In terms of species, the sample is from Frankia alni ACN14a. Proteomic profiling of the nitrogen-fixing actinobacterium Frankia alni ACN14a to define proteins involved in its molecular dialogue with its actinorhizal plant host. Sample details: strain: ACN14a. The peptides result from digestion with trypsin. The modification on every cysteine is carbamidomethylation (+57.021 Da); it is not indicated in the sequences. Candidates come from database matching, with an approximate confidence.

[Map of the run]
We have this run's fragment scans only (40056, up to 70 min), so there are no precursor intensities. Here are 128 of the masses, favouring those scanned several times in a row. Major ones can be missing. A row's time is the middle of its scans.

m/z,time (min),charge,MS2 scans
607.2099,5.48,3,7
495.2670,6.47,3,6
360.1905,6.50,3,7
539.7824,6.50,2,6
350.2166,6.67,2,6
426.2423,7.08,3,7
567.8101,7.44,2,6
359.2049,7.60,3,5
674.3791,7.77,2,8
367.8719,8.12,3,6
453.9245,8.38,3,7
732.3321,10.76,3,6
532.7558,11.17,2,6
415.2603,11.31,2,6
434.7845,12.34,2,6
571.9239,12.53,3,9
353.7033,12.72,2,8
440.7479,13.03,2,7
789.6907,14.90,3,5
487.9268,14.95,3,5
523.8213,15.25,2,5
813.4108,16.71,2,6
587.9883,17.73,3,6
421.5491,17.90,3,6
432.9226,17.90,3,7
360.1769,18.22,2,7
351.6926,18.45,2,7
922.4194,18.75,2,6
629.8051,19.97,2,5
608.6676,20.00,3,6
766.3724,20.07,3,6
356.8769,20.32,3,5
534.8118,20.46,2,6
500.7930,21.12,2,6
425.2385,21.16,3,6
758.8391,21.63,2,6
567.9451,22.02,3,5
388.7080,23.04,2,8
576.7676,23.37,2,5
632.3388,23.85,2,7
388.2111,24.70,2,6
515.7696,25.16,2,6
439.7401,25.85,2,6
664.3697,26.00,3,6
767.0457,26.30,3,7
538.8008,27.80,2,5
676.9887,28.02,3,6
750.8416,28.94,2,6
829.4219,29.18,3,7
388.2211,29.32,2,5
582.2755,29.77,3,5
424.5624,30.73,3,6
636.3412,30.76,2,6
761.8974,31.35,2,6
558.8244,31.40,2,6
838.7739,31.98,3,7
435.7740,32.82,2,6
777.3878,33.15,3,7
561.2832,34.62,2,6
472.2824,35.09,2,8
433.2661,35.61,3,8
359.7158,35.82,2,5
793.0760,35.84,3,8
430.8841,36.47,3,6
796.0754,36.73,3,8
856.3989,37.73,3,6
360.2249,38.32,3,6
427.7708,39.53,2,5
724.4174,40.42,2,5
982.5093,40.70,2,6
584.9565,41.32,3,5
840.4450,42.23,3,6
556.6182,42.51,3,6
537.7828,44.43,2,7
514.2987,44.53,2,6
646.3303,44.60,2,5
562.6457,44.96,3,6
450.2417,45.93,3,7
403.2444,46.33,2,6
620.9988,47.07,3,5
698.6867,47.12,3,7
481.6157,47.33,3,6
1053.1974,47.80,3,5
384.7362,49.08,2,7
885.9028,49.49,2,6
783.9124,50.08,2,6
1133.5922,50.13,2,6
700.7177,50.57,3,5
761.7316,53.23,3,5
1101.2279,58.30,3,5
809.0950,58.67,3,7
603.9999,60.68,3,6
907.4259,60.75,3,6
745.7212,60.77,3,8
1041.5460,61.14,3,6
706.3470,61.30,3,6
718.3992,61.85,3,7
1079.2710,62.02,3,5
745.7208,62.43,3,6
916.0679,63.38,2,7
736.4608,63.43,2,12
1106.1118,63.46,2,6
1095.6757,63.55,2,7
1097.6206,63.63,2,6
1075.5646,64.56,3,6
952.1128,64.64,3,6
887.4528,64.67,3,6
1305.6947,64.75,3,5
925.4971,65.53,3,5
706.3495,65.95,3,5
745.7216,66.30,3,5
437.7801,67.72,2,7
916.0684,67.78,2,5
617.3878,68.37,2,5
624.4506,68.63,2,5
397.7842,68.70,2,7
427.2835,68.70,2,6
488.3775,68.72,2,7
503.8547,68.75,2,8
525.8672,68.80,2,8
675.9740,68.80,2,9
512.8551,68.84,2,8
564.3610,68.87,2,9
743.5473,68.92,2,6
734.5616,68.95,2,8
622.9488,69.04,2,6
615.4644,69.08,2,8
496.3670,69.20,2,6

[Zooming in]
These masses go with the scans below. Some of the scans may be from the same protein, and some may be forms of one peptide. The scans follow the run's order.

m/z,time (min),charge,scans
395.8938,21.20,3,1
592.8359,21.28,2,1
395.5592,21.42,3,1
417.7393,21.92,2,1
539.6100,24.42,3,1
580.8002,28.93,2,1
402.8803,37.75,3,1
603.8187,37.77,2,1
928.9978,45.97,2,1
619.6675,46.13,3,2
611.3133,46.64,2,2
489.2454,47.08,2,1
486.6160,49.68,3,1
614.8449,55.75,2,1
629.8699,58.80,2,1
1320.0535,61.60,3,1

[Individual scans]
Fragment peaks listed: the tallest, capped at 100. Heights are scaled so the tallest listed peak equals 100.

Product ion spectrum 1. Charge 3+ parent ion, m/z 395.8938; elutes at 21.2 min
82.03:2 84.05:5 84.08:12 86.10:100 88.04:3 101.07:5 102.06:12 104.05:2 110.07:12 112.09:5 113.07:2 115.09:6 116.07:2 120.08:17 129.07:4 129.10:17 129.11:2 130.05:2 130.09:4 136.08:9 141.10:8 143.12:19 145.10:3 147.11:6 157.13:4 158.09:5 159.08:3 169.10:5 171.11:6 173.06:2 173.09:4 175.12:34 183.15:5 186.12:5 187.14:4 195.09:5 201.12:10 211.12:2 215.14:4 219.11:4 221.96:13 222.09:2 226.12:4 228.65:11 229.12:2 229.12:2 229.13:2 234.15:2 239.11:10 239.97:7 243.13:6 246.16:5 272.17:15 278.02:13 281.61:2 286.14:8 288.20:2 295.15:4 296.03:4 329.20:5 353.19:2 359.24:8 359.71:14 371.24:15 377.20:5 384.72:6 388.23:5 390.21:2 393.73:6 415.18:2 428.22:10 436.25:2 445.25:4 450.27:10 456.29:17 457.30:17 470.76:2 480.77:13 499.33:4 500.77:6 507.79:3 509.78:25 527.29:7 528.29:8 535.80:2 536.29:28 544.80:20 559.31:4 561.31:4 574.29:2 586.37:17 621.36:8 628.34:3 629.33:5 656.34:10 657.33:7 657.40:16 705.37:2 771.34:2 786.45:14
Shortlist:
1. IGDLEASKPVR selected as M+1 - 0.99
Protein: Uroporphyrin-III C-methyltransferase (hemD, Q0RS15)
Peak annotations: imm(E-H2O) at 84.05, imm(K-NH3) at 84.08, imm(L/I) at 86.10, imm(D) at 88.04, imm(E) at 102.06, imm(R-NH3) at 112.09, imm(R) at 129.11, a2+ at 143.12, y1-NH3+ at 158.09, b2+ at 171.11, y1+ at 175.12, y3++ at 186.12, b3+ at 286.14, y6++ at 329.20, y3+ at 371.24, y7-H2O++ at 384.72, y7++ at 393.73, int(GDLE) at 415.18, y8++ at 450.27, y4+ at 499.33, y9++ at 507.79, y10-H2O++ at 527.29, y10++ at 536.29, y5+ at 586.37, y6+ at 657.40, y7+ at 786.45

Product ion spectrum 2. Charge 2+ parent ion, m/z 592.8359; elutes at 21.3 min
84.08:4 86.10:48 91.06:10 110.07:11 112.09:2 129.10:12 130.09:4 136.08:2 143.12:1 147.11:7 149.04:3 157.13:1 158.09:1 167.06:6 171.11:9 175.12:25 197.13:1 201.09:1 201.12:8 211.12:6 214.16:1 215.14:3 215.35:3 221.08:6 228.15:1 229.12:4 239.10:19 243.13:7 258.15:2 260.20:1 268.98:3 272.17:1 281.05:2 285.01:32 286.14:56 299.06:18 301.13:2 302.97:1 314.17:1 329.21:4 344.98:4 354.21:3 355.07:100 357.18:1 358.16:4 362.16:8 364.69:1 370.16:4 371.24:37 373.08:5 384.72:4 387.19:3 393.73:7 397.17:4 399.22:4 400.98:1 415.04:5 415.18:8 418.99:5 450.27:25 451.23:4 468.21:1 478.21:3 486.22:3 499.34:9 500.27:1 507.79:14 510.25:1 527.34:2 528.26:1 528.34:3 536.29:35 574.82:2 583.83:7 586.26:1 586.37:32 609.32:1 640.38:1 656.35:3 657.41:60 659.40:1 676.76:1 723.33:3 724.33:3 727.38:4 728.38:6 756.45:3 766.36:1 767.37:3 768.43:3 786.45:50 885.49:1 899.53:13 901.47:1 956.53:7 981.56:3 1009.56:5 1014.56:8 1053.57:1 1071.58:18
Shortlist:
1. IGDLEASKPVR - 0.99
Protein: Uroporphyrin-III C-methyltransferase (hemD, Q0RS15)
Peak annotations: imm(K-NH3) at 84.08, imm(L/I) at 86.10, imm(R-NH3) at 112.09, a2+ at 143.12, y1-NH3+ at 158.09, b2+ at 171.11, y1+ at 175.12, int(PV) at 197.13, int(EA) at 201.09, int(DL-CO) at 201.12, int(LE-CO) at 215.14, int(DL) at 229.12, int(LE) at 243.13, a3+ at 258.15, b3+ at 286.14, int(LEA) at 314.17, y6++ at 329.21, y3-NH3+ at 354.21, int(DLE) at 358.16, y3+ at 371.24, y7-H2O++ at 384.72, y7++ at 393.73, b4+ at 399.22, int(GDLE) at 415.18, y8++ at 450.27, y4+ at 499.34, y9++ at 507.79, b5-H2O+ at 510.25, y10++ at 536.29, precursor-H2O++ at 583.83, y5+ at 586.37, y6-NH3+ at 640.38, y6+ at 657.41, y7-H2O+ at 768.43, y7+ at 786.45, y8+ at 899.53, y9+ at 1014.56, y10-H2O+ at 1053.57, y10+ at 1071.58

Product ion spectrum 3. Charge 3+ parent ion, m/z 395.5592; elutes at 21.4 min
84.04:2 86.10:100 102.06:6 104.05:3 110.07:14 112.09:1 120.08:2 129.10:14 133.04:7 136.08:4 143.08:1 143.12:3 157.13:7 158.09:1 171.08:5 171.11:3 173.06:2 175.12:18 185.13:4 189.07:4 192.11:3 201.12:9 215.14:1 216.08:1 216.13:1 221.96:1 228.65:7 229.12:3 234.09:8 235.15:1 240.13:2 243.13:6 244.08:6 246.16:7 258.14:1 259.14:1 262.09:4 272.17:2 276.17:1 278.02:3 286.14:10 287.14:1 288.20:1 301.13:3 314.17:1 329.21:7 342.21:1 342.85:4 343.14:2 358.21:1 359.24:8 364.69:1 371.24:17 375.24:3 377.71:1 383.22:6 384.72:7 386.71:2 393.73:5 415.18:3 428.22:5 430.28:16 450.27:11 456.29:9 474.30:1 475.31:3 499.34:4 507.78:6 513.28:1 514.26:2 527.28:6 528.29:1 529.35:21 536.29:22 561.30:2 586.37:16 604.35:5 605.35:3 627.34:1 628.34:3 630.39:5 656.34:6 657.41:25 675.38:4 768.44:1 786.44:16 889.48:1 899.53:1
Same neutral mass as scan 2, in a different charge state and at about the same time. Recurring here: scan 2's y6+, y6++, y7+, y7++, y8+, y8++, y9++ and y10++.
Shortlist:
1. IGDLEASKPVR - 0.99
Protein: Uroporphyrin-III C-methyltransferase (hemD, Q0RS15)
Peak annotations: imm(E-H2O) at 84.04, imm(L/I) at 86.10, imm(E) at 102.06, imm(R-NH3) at 112.09, a2+ at 143.12, y1-NH3+ at 158.09, b2+ at 171.11, int(GD) at 173.06, y1+ at 175.12, int(DL-CO) at 201.12, int(LE-CO) at 215.14, int(SK) at 216.13, int(DL) at 229.12, int(LE) at 243.13, a3+ at 258.14, b3+ at 286.14, int(LEA) at 314.17, y6++ at 329.21, y3+ at 371.24, y7-H2O++ at 384.72, y7++ at 393.73, int(GDLE) at 415.18, y8++ at 450.27, y4+ at 499.34, y9++ at 507.78, y10-H2O++ at 527.28, y10++ at 536.29, y5+ at 586.37, y6+ at 657.41, y7-H2O+ at 768.44, y7+ at 786.44, y8+ at 899.53
Looks chimeric with: ARAEVEAPLAR (3+), giving y2+ at 246.16, y3+ at 359.24, b4+ at 428.22, y4+ at 456.29, b6+ at 656.34

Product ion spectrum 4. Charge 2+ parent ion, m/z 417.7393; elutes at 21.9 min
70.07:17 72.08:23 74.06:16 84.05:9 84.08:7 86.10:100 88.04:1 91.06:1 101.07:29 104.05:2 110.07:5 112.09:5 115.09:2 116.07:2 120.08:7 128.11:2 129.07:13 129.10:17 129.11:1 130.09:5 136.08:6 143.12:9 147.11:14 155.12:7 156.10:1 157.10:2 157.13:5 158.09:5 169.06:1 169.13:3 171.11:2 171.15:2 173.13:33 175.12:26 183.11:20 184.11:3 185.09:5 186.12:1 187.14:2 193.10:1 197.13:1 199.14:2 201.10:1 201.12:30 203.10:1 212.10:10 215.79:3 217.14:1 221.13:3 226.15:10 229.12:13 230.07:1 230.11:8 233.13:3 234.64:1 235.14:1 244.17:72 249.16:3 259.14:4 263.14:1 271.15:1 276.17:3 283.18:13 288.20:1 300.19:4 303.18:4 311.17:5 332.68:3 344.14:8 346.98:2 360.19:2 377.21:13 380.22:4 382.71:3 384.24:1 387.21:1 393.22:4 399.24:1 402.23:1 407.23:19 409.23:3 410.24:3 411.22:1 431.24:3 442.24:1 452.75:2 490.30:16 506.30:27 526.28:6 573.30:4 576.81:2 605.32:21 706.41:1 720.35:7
Shortlist:
1. GATVVYPK - 0.99
Protein: tRNA (adenine(58)-N(1))-methyltransferase TrmI (FRAAL2867, Q0RLU3)
Peak annotations: imm(P) at 70.07, imm(V) at 72.08, imm(T) at 74.06, imm(K-NH3) at 84.08, a2+ at 101.07, b2+ at 129.07, y1-H2O+ at 129.10, y1-NH3+ at 130.09, imm(Y) at 136.08, y1+ at 147.11, b3-H2O+ at 212.10, y2-H2O+ at 226.15, b3+ at 230.11, y2+ at 244.17, int(TVV) at 300.19, b4-H2O+ at 311.17, int(VYP) at 360.19, y7-H2O++ at 380.22, y3+ at 407.23, precursor-NH3++ at 409.23, b5-H2O+ at 410.24, y4+ at 506.30, b6-H2O+ at 573.30, y6+ at 706.41

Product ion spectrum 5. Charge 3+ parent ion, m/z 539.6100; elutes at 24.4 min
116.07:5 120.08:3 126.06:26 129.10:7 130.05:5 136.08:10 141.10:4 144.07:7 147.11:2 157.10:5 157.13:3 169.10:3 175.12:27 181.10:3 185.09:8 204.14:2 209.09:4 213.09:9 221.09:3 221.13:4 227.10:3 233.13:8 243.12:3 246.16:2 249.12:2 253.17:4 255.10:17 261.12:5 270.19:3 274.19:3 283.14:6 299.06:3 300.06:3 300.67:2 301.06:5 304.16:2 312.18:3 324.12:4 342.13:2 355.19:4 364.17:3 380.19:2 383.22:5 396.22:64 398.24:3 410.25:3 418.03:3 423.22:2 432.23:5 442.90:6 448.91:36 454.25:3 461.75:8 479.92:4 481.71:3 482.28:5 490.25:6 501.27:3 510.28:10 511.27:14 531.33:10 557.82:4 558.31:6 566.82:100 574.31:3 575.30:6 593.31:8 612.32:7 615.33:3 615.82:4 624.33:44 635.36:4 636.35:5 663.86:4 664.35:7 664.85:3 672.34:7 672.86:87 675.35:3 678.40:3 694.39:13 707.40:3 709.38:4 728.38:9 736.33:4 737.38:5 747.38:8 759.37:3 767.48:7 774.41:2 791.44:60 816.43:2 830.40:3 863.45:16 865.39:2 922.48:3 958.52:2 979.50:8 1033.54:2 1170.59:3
Shortlist:
1. (+42.01)-TEPDLRPGPTGAAHR - 0.99
Protein: tRNA (adenine(58)-N(1))-methyltransferase TrmI (FRAAL2867, Q0RLU3)
Peak annotations: a1+ at 116.07, b1+ at 144.07, y1+ at 175.12, int(PD-CO) at 185.09, int(EP-H2O) at 209.09, int(PD) at 213.09, int(EP) at 227.10, b2-H2O+ at 255.10, int(LR) at 270.19, y2+ at 312.18, int(EPD-H2O) at 324.12, int(EPD) at 342.13, y7++ at 355.19, y3+ at 383.22, y9-H2O++ at 423.22, y9++ at 432.23, y13+++ at 448.91, y4+ at 454.25, y10-H2O++ at 501.27, y10++ at 510.28, y5+ at 511.27, y11-H2O++ at 557.82, y11-NH3++ at 558.31, y11++ at 566.82, y6+ at 612.32, y12-H2O++ at 615.33, y12-NH3++ at 615.82, y12++ at 624.33, y13-H2O++ at 663.86, y13-NH3++ at 664.35, y13++ at 672.86, y14-H2O++ at 728.38, y14++ at 737.38, y9+ at 863.45

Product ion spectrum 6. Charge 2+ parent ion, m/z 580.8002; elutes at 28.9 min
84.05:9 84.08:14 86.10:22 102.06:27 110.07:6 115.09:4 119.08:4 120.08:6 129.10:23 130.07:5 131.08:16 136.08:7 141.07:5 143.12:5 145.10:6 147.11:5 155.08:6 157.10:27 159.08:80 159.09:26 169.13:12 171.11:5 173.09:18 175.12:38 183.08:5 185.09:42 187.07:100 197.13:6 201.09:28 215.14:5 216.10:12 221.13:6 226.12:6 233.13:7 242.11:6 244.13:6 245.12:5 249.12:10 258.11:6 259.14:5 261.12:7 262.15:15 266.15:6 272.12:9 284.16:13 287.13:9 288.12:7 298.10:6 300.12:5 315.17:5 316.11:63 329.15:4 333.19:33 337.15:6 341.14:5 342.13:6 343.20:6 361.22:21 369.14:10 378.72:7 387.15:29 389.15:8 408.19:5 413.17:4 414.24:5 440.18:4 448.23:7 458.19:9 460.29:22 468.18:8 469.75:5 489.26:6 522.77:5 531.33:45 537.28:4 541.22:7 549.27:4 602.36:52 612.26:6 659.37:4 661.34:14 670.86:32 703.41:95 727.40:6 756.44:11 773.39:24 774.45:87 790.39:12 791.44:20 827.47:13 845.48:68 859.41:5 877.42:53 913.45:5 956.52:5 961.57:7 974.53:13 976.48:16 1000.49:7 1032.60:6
Shortlist:
1. DAEAATAAVVSR - 0.99
Protein: Uroporphyrin-III C-methyltransferase (hemD, Q0RS15)
Peak annotations: imm(E-H2O) at 84.05, imm(E) at 102.06, int(AV-CO) at 143.12, int(AT-CO) at 145.10, int(AT-H2O) at 155.08, a2+ at 159.08, int(AV) at 171.11, int(AT) at 173.09, y1+ at 175.12, int(AE-H2O) at 183.08, b2+ at 187.07, int(AE) at 201.09, int(AAT-H2O) at 226.12, int(AAT) at 244.13, y2-NH3+ at 245.12, y2+ at 262.15, int(AEA) at 272.12, a3+ at 288.12, b3-H2O+ at 298.10, b3+ at 316.11, y7-H2O++ at 343.20, y3+ at 361.22, b4-H2O+ at 369.14, y8-H2O++ at 378.72, b4+ at 387.15, y9-H2O++ at 414.24, b5-H2O+ at 440.18, b5+ at 458.19, y4+ at 460.29, y5+ at 531.33, b6-H2O+ at 541.22, y6+ at 602.36, b7-H2O+ at 612.26, y7+ at 703.41, y8-H2O+ at 756.44, y8+ at 774.45, y9-H2O+ at 827.47, y9+ at 845.48, y10-H2O+ at 956.52, y10+ at 974.53
Looks chimeric with: SPVSETAWQR (2+), giving b2+ at 185.09, b3+ at 284.16, y3+ at 489.26, y5+ at 661.34, y6+ at 790.39, y7+ at 877.42, y8+ at 976.48

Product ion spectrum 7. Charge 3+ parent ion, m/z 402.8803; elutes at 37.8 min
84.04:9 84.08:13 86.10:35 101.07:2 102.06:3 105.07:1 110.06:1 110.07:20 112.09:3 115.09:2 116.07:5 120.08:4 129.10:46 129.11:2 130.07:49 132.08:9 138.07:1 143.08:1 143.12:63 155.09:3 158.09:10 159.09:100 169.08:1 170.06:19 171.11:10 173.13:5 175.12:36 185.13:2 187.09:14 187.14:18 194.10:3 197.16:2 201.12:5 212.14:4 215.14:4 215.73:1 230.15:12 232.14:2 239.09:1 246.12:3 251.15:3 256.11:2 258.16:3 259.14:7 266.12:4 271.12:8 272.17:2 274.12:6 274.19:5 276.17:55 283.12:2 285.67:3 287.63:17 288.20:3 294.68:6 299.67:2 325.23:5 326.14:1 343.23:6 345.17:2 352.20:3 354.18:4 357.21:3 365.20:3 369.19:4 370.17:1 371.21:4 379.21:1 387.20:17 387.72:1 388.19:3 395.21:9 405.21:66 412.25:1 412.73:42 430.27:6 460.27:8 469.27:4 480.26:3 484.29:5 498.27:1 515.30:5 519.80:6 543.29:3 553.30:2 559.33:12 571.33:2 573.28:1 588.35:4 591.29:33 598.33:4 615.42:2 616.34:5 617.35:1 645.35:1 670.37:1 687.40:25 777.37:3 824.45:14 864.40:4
Shortlist:
1. TKLSWWETR - 0.99
Protein: Uroporphyrin-III C-methyltransferase (hemD, Q0RS15)
Peak annotations: imm(E-H2O) at 84.04, imm(K-NH3) at 84.08, imm(L/I) at 86.10, imm(E) at 102.06, imm(R-NH3) at 112.09, imm(R) at 129.11, y1-NH3+ at 158.09, imm(W) at 159.09, int(LS-CO) at 173.13, y1+ at 175.12, y3-H2O++ at 194.10, int(LS) at 201.12, b2-H2O+ at 212.14, b2+ at 230.15, int(SW-CO) at 246.12, int(SW-H2O) at 256.11, y2-H2O+ at 258.16, y2-NH3+ at 259.14, int(SW) at 274.12, y2+ at 276.17, y4-NH3++ at 287.63, b5-H2O++ at 299.67, b3-H2O+ at 325.23, b3+ at 343.23, y3-H2O+ at 387.20, y3-NH3+ at 388.19, y3+ at 405.21, b4-H2O+ at 412.25, b4+ at 430.27, int(KLSW) at 515.30, y4-H2O+ at 573.28, y4+ at 591.29, b5-H2O+ at 598.33, y5+ at 777.37, y6+ at 864.40

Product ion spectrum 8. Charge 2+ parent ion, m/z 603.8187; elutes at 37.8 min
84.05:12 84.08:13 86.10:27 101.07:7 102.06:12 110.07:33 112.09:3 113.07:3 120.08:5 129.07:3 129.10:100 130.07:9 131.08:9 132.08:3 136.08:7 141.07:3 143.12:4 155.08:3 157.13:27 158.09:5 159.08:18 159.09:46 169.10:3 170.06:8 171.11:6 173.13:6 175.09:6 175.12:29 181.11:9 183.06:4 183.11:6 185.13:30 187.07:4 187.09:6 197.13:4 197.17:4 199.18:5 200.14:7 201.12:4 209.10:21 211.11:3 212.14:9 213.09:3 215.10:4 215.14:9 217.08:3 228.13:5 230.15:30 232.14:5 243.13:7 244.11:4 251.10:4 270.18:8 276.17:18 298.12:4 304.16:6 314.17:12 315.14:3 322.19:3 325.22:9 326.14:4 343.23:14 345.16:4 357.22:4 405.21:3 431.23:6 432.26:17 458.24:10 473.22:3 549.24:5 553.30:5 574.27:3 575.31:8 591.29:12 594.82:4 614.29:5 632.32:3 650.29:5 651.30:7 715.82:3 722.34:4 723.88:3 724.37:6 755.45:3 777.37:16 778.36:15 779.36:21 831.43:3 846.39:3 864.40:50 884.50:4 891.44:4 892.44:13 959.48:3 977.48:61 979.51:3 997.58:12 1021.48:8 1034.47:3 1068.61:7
The same neutral mass as scan 7, in a different charge state and at about the same time. Shared peaks include scan 7's b2+, b3+, y1+, y2+, y3+, y4+, y5+ and y6+.
Shortlist:
1. TKLSWWETR - 0.99
Protein: Uroporphyrin-III C-methyltransferase (hemD, Q0RS15)
Peak annotations: imm(E-H2O) at 84.05, imm(K-NH3) at 84.08, imm(L/I) at 86.10, imm(E) at 102.06, imm(R-NH3) at 112.09, y1-NH3+ at 158.09, imm(W) at 159.09, y1+ at 175.12, b2-H2O+ at 212.14, b2+ at 230.15, y2+ at 276.17, b3-H2O+ at 325.22, b3+ at 343.23, y3+ at 405.21, y8++ at 553.30, y4+ at 591.29, y5+ at 777.37, y6-H2O+ at 846.39, y6+ at 864.40, y7-H2O+ at 959.48, y7+ at 977.48

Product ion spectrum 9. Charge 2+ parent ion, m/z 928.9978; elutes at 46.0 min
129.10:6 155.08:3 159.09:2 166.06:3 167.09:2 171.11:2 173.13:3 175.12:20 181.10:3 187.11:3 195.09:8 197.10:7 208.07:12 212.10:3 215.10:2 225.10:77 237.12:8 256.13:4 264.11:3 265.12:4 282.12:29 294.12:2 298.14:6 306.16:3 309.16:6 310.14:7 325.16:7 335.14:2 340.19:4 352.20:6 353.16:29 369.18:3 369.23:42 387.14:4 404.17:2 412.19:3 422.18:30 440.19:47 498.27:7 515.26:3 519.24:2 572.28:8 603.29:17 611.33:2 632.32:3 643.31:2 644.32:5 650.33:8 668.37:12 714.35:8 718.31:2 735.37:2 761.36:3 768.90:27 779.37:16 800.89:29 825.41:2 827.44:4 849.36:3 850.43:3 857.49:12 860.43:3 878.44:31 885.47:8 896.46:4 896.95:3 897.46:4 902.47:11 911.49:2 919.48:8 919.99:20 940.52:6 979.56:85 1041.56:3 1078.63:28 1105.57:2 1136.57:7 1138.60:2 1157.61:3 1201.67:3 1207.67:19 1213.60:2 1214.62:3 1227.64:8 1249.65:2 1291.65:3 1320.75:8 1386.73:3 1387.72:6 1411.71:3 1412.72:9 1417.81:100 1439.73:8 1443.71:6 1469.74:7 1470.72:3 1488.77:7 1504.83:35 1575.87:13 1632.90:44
Shortlist:
1. SHGASPLEVPTIAVEPPR - 0.99
Protein: Uroporphyrin-III C-methyltransferase (hemD, Q0RS15)
Peak annotations: int(HG-CO) at 167.09, int(AV) at 171.11, y1+ at 175.12, int(HG) at 195.09, a2+ at 197.10, b2+ at 225.10, int(ASP) at 256.13, b3-H2O+ at 264.11, b3+ at 282.12, a4+ at 325.16, b4-H2O+ at 335.14, int(PLE) at 340.19, y3-NH3+ at 352.20, b4+ at 353.16, y3+ at 369.23, a5+ at 412.19, b5-H2O+ at 422.18, b5+ at 440.19, y4+ at 498.27, b6-H2O+ at 519.24, b7-H2O+ at 632.32, b7+ at 650.33, y6+ at 668.37, b8-H2O+ at 761.36, b8+ at 779.37, b9-H2O+ at 860.43, b9+ at 878.44, y17++ at 885.47, precursor-H2O++ at 919.99, y9+ at 979.56, y10+ at 1078.63, y11+ at 1207.67, y12+ at 1320.75, y13+ at 1417.81, b15+ at 1488.77, y14+ at 1504.83, y15+ at 1575.87, y16+ at 1632.90

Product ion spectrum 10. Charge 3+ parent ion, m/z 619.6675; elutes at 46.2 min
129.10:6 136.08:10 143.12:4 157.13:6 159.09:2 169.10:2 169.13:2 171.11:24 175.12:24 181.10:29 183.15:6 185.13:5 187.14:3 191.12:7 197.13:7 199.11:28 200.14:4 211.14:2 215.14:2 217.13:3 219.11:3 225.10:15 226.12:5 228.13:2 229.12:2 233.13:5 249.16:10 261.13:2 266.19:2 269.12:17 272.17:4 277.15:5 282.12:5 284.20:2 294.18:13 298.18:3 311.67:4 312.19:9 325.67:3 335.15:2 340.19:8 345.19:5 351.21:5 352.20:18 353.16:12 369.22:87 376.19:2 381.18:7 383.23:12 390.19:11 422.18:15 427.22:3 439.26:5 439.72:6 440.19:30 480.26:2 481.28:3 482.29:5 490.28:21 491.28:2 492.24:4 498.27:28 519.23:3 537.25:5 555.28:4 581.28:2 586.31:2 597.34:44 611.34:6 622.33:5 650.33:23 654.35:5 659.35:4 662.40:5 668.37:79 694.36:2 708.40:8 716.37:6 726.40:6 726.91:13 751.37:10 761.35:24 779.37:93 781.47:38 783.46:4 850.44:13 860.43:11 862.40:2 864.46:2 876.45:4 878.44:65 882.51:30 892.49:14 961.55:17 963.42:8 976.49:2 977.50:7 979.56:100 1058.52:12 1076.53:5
The same neutral mass as scan 9, at another charge and at about the same time. Shared peaks include scan 9's b7+, b8+, b9+, y1+, y3+, y4+, y6+ and y9+.
Shortlist:
1. SHGASPLEVPTIAVEPPR - 0.99
Protein: Uroporphyrin-III C-methyltransferase (hemD, Q0RS15)
Peak annotations: int(AV-CO) at 143.12, int(IA-CO) at 157.13, int(VP-CO) at 169.13, int(AV) at 171.11, y1+ at 175.12, int(PT-H2O) at 181.10, int(PL-CO) at 183.15, int(IA) at 185.13, int(TI-CO) at 187.14, int(VP) at 197.13, int(PT) at 199.11, int(PL) at 211.14, int(TI) at 215.14, b2+ at 225.10, int(EV) at 229.12, b6++ at 269.12, y2+ at 272.17, b3+ at 282.12, int(IAV) at 284.20, int(PTI-H2O) at 294.18, int(SPL) at 298.18, int(PTI) at 312.19, b7++ at 325.67, b4-H2O+ at 335.15, int(PLE) at 340.19, y3-NH3+ at 352.20, b4+ at 353.16, y3+ at 369.22, int(PTIA) at 383.23, b8++ at 390.19, b5-H2O+ at 422.18, int(SPLE) at 427.22, int(PLEV) at 439.26, b9++ at 439.72, b5+ at 440.19, y4-H2O+ at 480.26, y9-H2O++ at 481.28, int(PTIAV) at 482.29, y9++ at 490.28, y4+ at 498.27, b6-H2O+ at 519.23, b12-H2O++ at 586.31, y5+ at 597.34, int(PTIAVE) at 611.34, a7+ at 622.33, b7+ at 650.33, y6+ at 668.37, a8+ at 751.37, b8+ at 779.37, a9+ at 850.44, b9-H2O+ at 860.43, b9+ at 878.44, y8+ at 882.51, y9-H2O+ at 961.55, y9+ at 979.56, b11-H2O+ at 1058.52, b11+ at 1076.53

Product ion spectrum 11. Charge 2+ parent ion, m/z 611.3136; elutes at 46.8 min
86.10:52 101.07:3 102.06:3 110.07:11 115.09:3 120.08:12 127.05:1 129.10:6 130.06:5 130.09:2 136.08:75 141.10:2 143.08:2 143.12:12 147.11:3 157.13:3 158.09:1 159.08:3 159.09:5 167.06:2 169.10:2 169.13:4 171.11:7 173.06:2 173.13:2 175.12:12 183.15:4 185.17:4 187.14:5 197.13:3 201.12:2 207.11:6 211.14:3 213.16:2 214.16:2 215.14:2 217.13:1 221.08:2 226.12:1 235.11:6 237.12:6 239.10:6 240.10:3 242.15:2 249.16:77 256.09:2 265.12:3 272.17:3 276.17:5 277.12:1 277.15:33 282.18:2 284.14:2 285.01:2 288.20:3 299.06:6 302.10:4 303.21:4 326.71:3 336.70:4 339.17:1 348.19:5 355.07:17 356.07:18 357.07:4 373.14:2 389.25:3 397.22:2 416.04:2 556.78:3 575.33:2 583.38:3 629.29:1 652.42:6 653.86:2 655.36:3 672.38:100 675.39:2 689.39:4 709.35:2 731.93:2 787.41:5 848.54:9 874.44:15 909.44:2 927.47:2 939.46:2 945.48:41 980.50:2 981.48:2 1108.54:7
Shortlist:
1. LYASDPWLTR - 0.90
Protein: Uroporphyrin-III C-methyltransferase (hemD, Q0RS15)
Peak annotations: imm(L/I) at 86.10, imm(Y) at 136.08, y1-NH3+ at 158.09, int(AS) at 159.08, imm(W) at 159.09, y1+ at 175.12, int(LT-CO) at 187.14, int(LT-H2O) at 197.13, int(YA-CO) at 207.11, int(LT) at 215.14, int(YA) at 235.11, a2+ at 249.16, y2+ at 276.17, b2+ at 277.15, int(PW) at 284.14, y5++ at 336.70, b3+ at 348.19, y3+ at 389.25, int(PWL) at 397.22, y4+ at 575.33, b6-H2O+ at 629.29, y5-NH3+ at 655.36, y5+ at 672.38, y6+ at 787.41, y7+ at 874.44, y8-H2O+ at 927.47, y8+ at 945.48, y9+ at 1108.54

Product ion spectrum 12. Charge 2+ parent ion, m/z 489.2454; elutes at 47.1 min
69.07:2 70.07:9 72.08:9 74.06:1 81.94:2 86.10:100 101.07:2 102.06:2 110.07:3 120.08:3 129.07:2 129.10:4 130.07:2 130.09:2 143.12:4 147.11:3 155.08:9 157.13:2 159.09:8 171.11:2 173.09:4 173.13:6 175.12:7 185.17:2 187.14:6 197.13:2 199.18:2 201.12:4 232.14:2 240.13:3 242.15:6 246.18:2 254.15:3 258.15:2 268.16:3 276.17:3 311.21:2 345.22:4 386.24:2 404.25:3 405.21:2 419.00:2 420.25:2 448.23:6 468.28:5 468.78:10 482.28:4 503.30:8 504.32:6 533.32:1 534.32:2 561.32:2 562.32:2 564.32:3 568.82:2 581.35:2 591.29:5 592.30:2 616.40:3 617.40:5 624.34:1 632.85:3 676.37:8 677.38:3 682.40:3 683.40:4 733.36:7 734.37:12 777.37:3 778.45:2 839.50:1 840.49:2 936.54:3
Compared with scan 7, the neutral mass is about 229.14 Da lighter. Shared peaks include scan 7's y1+, y2+, y3+, y4+ and y5+. Moved by the same mass: that scan's b4+ to 201.12 (b2+ here).
Shortlist:
1. LSWWETR - 0.98
Protein: Uroporphyrin-III C-methyltransferase (hemD, Q0RS15)
Peak annotations: imm(T) at 74.06, imm(L/I) at 86.10, imm(E) at 102.06, imm(W) at 159.09, a2+ at 173.13, y1+ at 175.12, b2+ at 201.12, y2+ at 276.17, y3+ at 405.21, y4+ at 591.29, y5+ at 777.37
Looks chimeric with: RYAGIGDIIVGTVK (3+), giving y1+ at 147.11, y2+ at 246.18, y4+ at 404.25, b4+ at 448.23, b5+ at 561.32, y6+ at 616.40, b7+ at 733.36

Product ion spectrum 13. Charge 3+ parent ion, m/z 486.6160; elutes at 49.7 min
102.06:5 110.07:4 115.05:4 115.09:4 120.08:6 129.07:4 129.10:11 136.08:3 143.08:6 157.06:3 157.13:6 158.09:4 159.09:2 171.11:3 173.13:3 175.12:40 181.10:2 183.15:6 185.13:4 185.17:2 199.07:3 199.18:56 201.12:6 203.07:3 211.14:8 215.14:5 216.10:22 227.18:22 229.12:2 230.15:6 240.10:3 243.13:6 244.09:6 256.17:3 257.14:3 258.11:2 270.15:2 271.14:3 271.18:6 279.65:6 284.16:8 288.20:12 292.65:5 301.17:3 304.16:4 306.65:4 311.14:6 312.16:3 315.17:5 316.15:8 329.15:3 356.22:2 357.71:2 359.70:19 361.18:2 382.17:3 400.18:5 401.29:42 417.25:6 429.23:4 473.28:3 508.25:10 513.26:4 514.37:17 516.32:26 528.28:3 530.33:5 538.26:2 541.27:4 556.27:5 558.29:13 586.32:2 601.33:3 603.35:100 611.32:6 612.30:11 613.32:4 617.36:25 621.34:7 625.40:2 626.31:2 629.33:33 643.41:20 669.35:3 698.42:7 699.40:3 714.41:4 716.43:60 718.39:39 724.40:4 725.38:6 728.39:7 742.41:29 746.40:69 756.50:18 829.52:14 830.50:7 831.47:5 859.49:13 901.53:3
Shortlist:
1. TKEQAAILSDLLR - 0.99
Protein: Uroporphyrin-III C-methyltransferase (hemD, Q0RS15)
Peak annotations: imm(E) at 102.06, int(AI-CO) at 157.13, y1-NH3+ at 158.09, int(LS-CO) at 173.13, y1+ at 175.12, int(AI) at 185.13, int(IL-CO) at 199.18, int(LS) at 201.12, int(SD) at 203.07, int(IL) at 227.18, int(DL) at 229.12, b2+ at 230.15, int(EQ-H2O) at 240.10, int(EQ) at 258.11, b5-NH3++ at 271.14, y2-NH3+ at 271.18, b5++ at 279.65, y2+ at 288.20, b6-NH3++ at 306.65, int(EQA-H2O) at 311.14, b6++ at 315.17, int(LSD) at 316.15, int(EQA) at 329.15, y3+ at 401.29, int(ILSD) at 429.23, y4+ at 516.32, b5-NH3+ at 541.27, b5+ at 558.29, y5-NH3+ at 586.32, a6+ at 601.33, y5+ at 603.35, b6-H2O+ at 611.32, b6-NH3+ at 612.30, b6+ at 629.33, y6-H2O+ at 698.42, y6-NH3+ at 699.40, a7+ at 714.41, y6+ at 716.43, b7-H2O+ at 724.40, b7-NH3+ at 725.38, b7+ at 742.41, y7+ at 829.52
Looks chimeric with: AALPLFGER (2+), giving b2+ at 143.08, b3+ at 256.17, y2+ at 304.16, y3+ at 361.18, y4+ at 508.25, y5+ at 621.34, y6+ at 718.39, y7+ at 831.47

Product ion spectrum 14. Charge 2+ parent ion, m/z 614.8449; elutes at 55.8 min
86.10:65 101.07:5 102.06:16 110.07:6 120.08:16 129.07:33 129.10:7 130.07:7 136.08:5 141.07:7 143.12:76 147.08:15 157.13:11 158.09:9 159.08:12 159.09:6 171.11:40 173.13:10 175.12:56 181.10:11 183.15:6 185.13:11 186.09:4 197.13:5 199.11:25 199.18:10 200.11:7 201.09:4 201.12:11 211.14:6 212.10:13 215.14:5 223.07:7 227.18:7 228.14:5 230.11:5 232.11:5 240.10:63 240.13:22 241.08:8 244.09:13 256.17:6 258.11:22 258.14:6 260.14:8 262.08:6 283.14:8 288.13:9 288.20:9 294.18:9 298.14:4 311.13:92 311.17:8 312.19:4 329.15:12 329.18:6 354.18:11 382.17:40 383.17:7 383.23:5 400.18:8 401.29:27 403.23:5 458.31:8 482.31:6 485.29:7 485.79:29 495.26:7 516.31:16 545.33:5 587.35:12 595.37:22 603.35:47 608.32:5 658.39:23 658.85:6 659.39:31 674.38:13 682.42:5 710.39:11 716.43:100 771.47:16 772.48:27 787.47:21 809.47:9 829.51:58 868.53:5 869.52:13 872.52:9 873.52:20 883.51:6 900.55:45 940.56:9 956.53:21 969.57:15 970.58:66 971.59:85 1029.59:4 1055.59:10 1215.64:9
Compared with scan 13, the neutral mass is about 229.15 Da lighter. The peaks in common include scan 13's y1+, y2+, y3+, y4+, y5+, y6+ and y7+. Shifted by that mass: that scan's b5+ to 329.15 (b3+ here), b6+ to 400.18 (b4+ here).
Shortlist:
1. EQAAILSDLLR - 0.90
Protein: Uroporphyrin-III C-methyltransferase (hemD, Q0RS15)
Peak annotations: imm(L/I) at 86.10, imm(Q) at 101.07, a1+ at 102.06, int(AI-CO) at 157.13, y1-NH3+ at 158.09, int(LS-CO) at 173.13, y1+ at 175.12, int(AI) at 185.13, int(IL-CO) at 199.18, int(LS) at 201.12, int(IL) at 227.18, a2+ at 230.11, b2-H2O+ at 240.10, b2-NH3+ at 241.08, int(AAI) at 256.17, b2+ at 258.11, y2+ at 288.20, b3-H2O+ at 311.13, b3+ at 329.15, b4-H2O+ at 382.17, b4+ at 400.18, y3+ at 401.29, b5-H2O+ at 495.26, y4+ at 516.31, y5+ at 603.35, y6+ at 716.43, y7+ at 829.51, y8+ at 900.55, y9+ at 971.59
Looks chimeric with: AVGDALTCVFVDHGLLR (3+), giving b2+ at 171.11, b3+ at 228.14, y4+ at 458.31, y5+ at 595.37, y6+ at 710.39, y7+ at 809.47, y8+ at 956.53, y9+ at 1055.59, y10+ at 1215.64

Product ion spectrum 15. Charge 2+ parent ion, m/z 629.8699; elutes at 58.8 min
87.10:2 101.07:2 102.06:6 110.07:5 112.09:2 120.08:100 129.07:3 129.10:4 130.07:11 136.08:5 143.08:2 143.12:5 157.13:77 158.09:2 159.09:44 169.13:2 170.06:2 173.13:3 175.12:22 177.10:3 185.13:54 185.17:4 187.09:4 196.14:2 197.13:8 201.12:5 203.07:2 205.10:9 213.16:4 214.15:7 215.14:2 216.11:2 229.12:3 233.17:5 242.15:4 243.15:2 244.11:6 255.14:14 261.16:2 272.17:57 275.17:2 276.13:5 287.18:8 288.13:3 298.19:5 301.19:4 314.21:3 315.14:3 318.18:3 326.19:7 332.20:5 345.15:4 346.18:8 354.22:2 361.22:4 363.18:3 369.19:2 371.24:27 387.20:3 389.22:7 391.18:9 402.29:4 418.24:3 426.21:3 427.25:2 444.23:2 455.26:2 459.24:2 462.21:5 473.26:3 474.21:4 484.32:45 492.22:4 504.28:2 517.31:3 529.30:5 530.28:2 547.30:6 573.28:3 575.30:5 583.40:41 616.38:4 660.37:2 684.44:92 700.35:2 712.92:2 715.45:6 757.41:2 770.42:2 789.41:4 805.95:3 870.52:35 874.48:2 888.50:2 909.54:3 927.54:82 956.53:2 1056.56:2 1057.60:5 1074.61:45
Shortlist:
1. ALFGWTVLVPR - 0.99
Protein: Uroporphyrin-III C-methyltransferase (hemD, Q0RS15)
Peak annotations: imm(R-NH3) at 112.09, imm(F) at 120.08, a2+ at 157.13, y1-NH3+ at 158.09, imm(W) at 159.09, int(VP-CO) at 169.13, int(TV-CO) at 173.13, y1+ at 175.12, int(FG-CO) at 177.10, b2+ at 185.13, int(VL-CO) at 185.17, int(VP) at 197.13, int(TV) at 201.12, int(FG) at 205.10, int(VL) at 213.16, int(GW-CO) at 216.11, int(LF-CO) at 233.17, int(GW) at 244.11, y2-NH3+ at 255.14, int(LF) at 261.16, y2+ at 272.17, int(WT) at 288.13, int(TVL) at 314.21, int(LFG) at 318.18, b3+ at 332.20, int(GWT) at 345.15, y3-NH3+ at 354.22, a4+ at 361.22, int(WTV-H2O) at 369.19, y3+ at 371.24, int(WTV) at 387.20, b4+ at 389.22, int(FGW) at 391.18, y7-NH3++ at 427.25, int(GWTV) at 444.23, y8-H2O++ at 455.26, y4+ at 484.32, int(FGWT) at 492.22, a5+ at 547.30, b5+ at 575.30, y5+ at 583.40, y6+ at 684.44, y7+ at 870.52, b8+ at 888.50, y8-H2O+ at 909.54, y8+ at 927.54, y9+ at 1074.61

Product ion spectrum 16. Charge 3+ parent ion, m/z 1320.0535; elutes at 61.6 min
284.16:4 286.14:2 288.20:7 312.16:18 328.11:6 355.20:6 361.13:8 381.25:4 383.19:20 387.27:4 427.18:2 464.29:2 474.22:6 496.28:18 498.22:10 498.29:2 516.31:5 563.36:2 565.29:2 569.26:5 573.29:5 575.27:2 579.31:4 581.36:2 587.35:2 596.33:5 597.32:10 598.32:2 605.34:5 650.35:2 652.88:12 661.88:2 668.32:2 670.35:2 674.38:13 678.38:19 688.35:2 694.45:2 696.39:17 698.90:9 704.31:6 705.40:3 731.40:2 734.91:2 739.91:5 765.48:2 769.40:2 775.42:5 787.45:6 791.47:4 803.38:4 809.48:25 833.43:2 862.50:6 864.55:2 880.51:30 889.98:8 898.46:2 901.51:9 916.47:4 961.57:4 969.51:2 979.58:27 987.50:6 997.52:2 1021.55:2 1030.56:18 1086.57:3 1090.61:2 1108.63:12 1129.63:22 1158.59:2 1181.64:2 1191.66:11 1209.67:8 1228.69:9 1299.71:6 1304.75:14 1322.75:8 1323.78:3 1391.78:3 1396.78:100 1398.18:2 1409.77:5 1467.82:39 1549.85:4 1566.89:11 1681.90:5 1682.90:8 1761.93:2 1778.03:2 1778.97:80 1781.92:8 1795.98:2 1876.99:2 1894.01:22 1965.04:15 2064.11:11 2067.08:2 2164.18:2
Shortlist:
1. DPGLLTVLAVETLSSADLVVADPDVAPAVVENLSAEVLR - 0.99
Protein: Uroporphyrin-III C-methyltransferase (hemD, Q0RS15)
Peak annotations: int(VAD) at 286.14, y2+ at 288.20, int(PDV) at 312.16, int(DPD) at 328.11, a4+ at 355.20, int(SSAD) at 361.13, int(PGLL) at 381.25, b4+ at 383.19, y3+ at 387.27, int(DPDV) at 427.18, b5+ at 496.28, y4+ at 516.31, b6-H2O+ at 579.31, y5+ at 587.35, b6+ at 597.32, y6+ at 674.38, b7-H2O+ at 678.38, b7+ at 696.39, y13++ at 698.90, y15-NH3++ at 775.42, y7+ at 787.45, b8-H2O+ at 791.47, b8+ at 809.48, b9-H2O+ at 862.50, b9+ at 880.51, y17++ at 889.98, y8+ at 901.51, b10-H2O+ at 961.57, b10+ at 979.58, y9+ at 1030.56, b11-H2O+ at 1090.61, b11+ at 1108.63, y10+ at 1129.63, b12-H2O+ at 1191.66, b12+ at 1209.67, y11+ at 1228.69, y12+ at 1299.71, b13-H2O+ at 1304.75, b13+ at 1322.75, b14-H2O+ at 1391.78, y13+ at 1396.78, b14+ at 1409.77, y14+ at 1467.82, b16-H2O+ at 1549.85, y15+ at 1566.89, y16+ at 1681.90, b17+ at 1682.90, y17-NH3+ at 1761.93, y17+ at 1778.97, b18+ at 1795.98, y18-NH3+ at 1876.99, y18+ at 1894.01, y19+ at 1965.04, y20+ at 2064.11

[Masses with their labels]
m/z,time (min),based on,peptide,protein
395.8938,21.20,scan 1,IGDLEASKPVR selected as M+1,hemD
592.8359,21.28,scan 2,IGDLEASKPVR,hemD
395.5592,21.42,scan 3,IGDLEASKPVR,hemD
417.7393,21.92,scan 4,GATVVYPK,tRNA (adenine(58)-N(1))-methyltransferase TrmI (Q0RLU3)
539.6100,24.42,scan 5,(+42.01)-TEPDLRPGPTGAAHR,tRNA (adenine(58)-N(1))-methyltransferase TrmI (Q0RLU3)
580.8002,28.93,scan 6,DAEAATAAVVSR,hemD
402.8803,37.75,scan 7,TKLSWWETR,hemD
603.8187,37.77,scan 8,TKLSWWETR,hemD
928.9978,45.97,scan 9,SHGASPLEVPTIAVEPPR,hemD
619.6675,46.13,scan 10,SHGASPLEVPTIAVEPPR,hemD
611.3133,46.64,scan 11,LYASDPWLTR,hemD
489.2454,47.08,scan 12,LSWWETR,hemD
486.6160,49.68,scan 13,TKEQAAILSDLLR,hemD
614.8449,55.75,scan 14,EQAAILSDLLR,hemD
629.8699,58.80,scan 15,ALFGWTVLVPR,hemD
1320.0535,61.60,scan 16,DPGLLTVLAVETLSSADLVVADPDVAPAVVENLSAEVLR,hemD

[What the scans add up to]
- Scans 1, 2, 3, 6, 7, 8, 9, 10, 11, 12, 13, 14, 15 and 16: 10 peptides of Uroporphyrin-III C-methyltransferase (hemD, Q0RS15). These scans cover residues 22-83, 93-102 and 317-367 of its 606 residues.
- Scans 4 and 5: 2 peptides of tRNA (adenine(58)-N(1))-methyltransferase TrmI (FRAAL2867, Q0RLU3). These scans cover residues 2-16 and 92-99 of its 318 residues.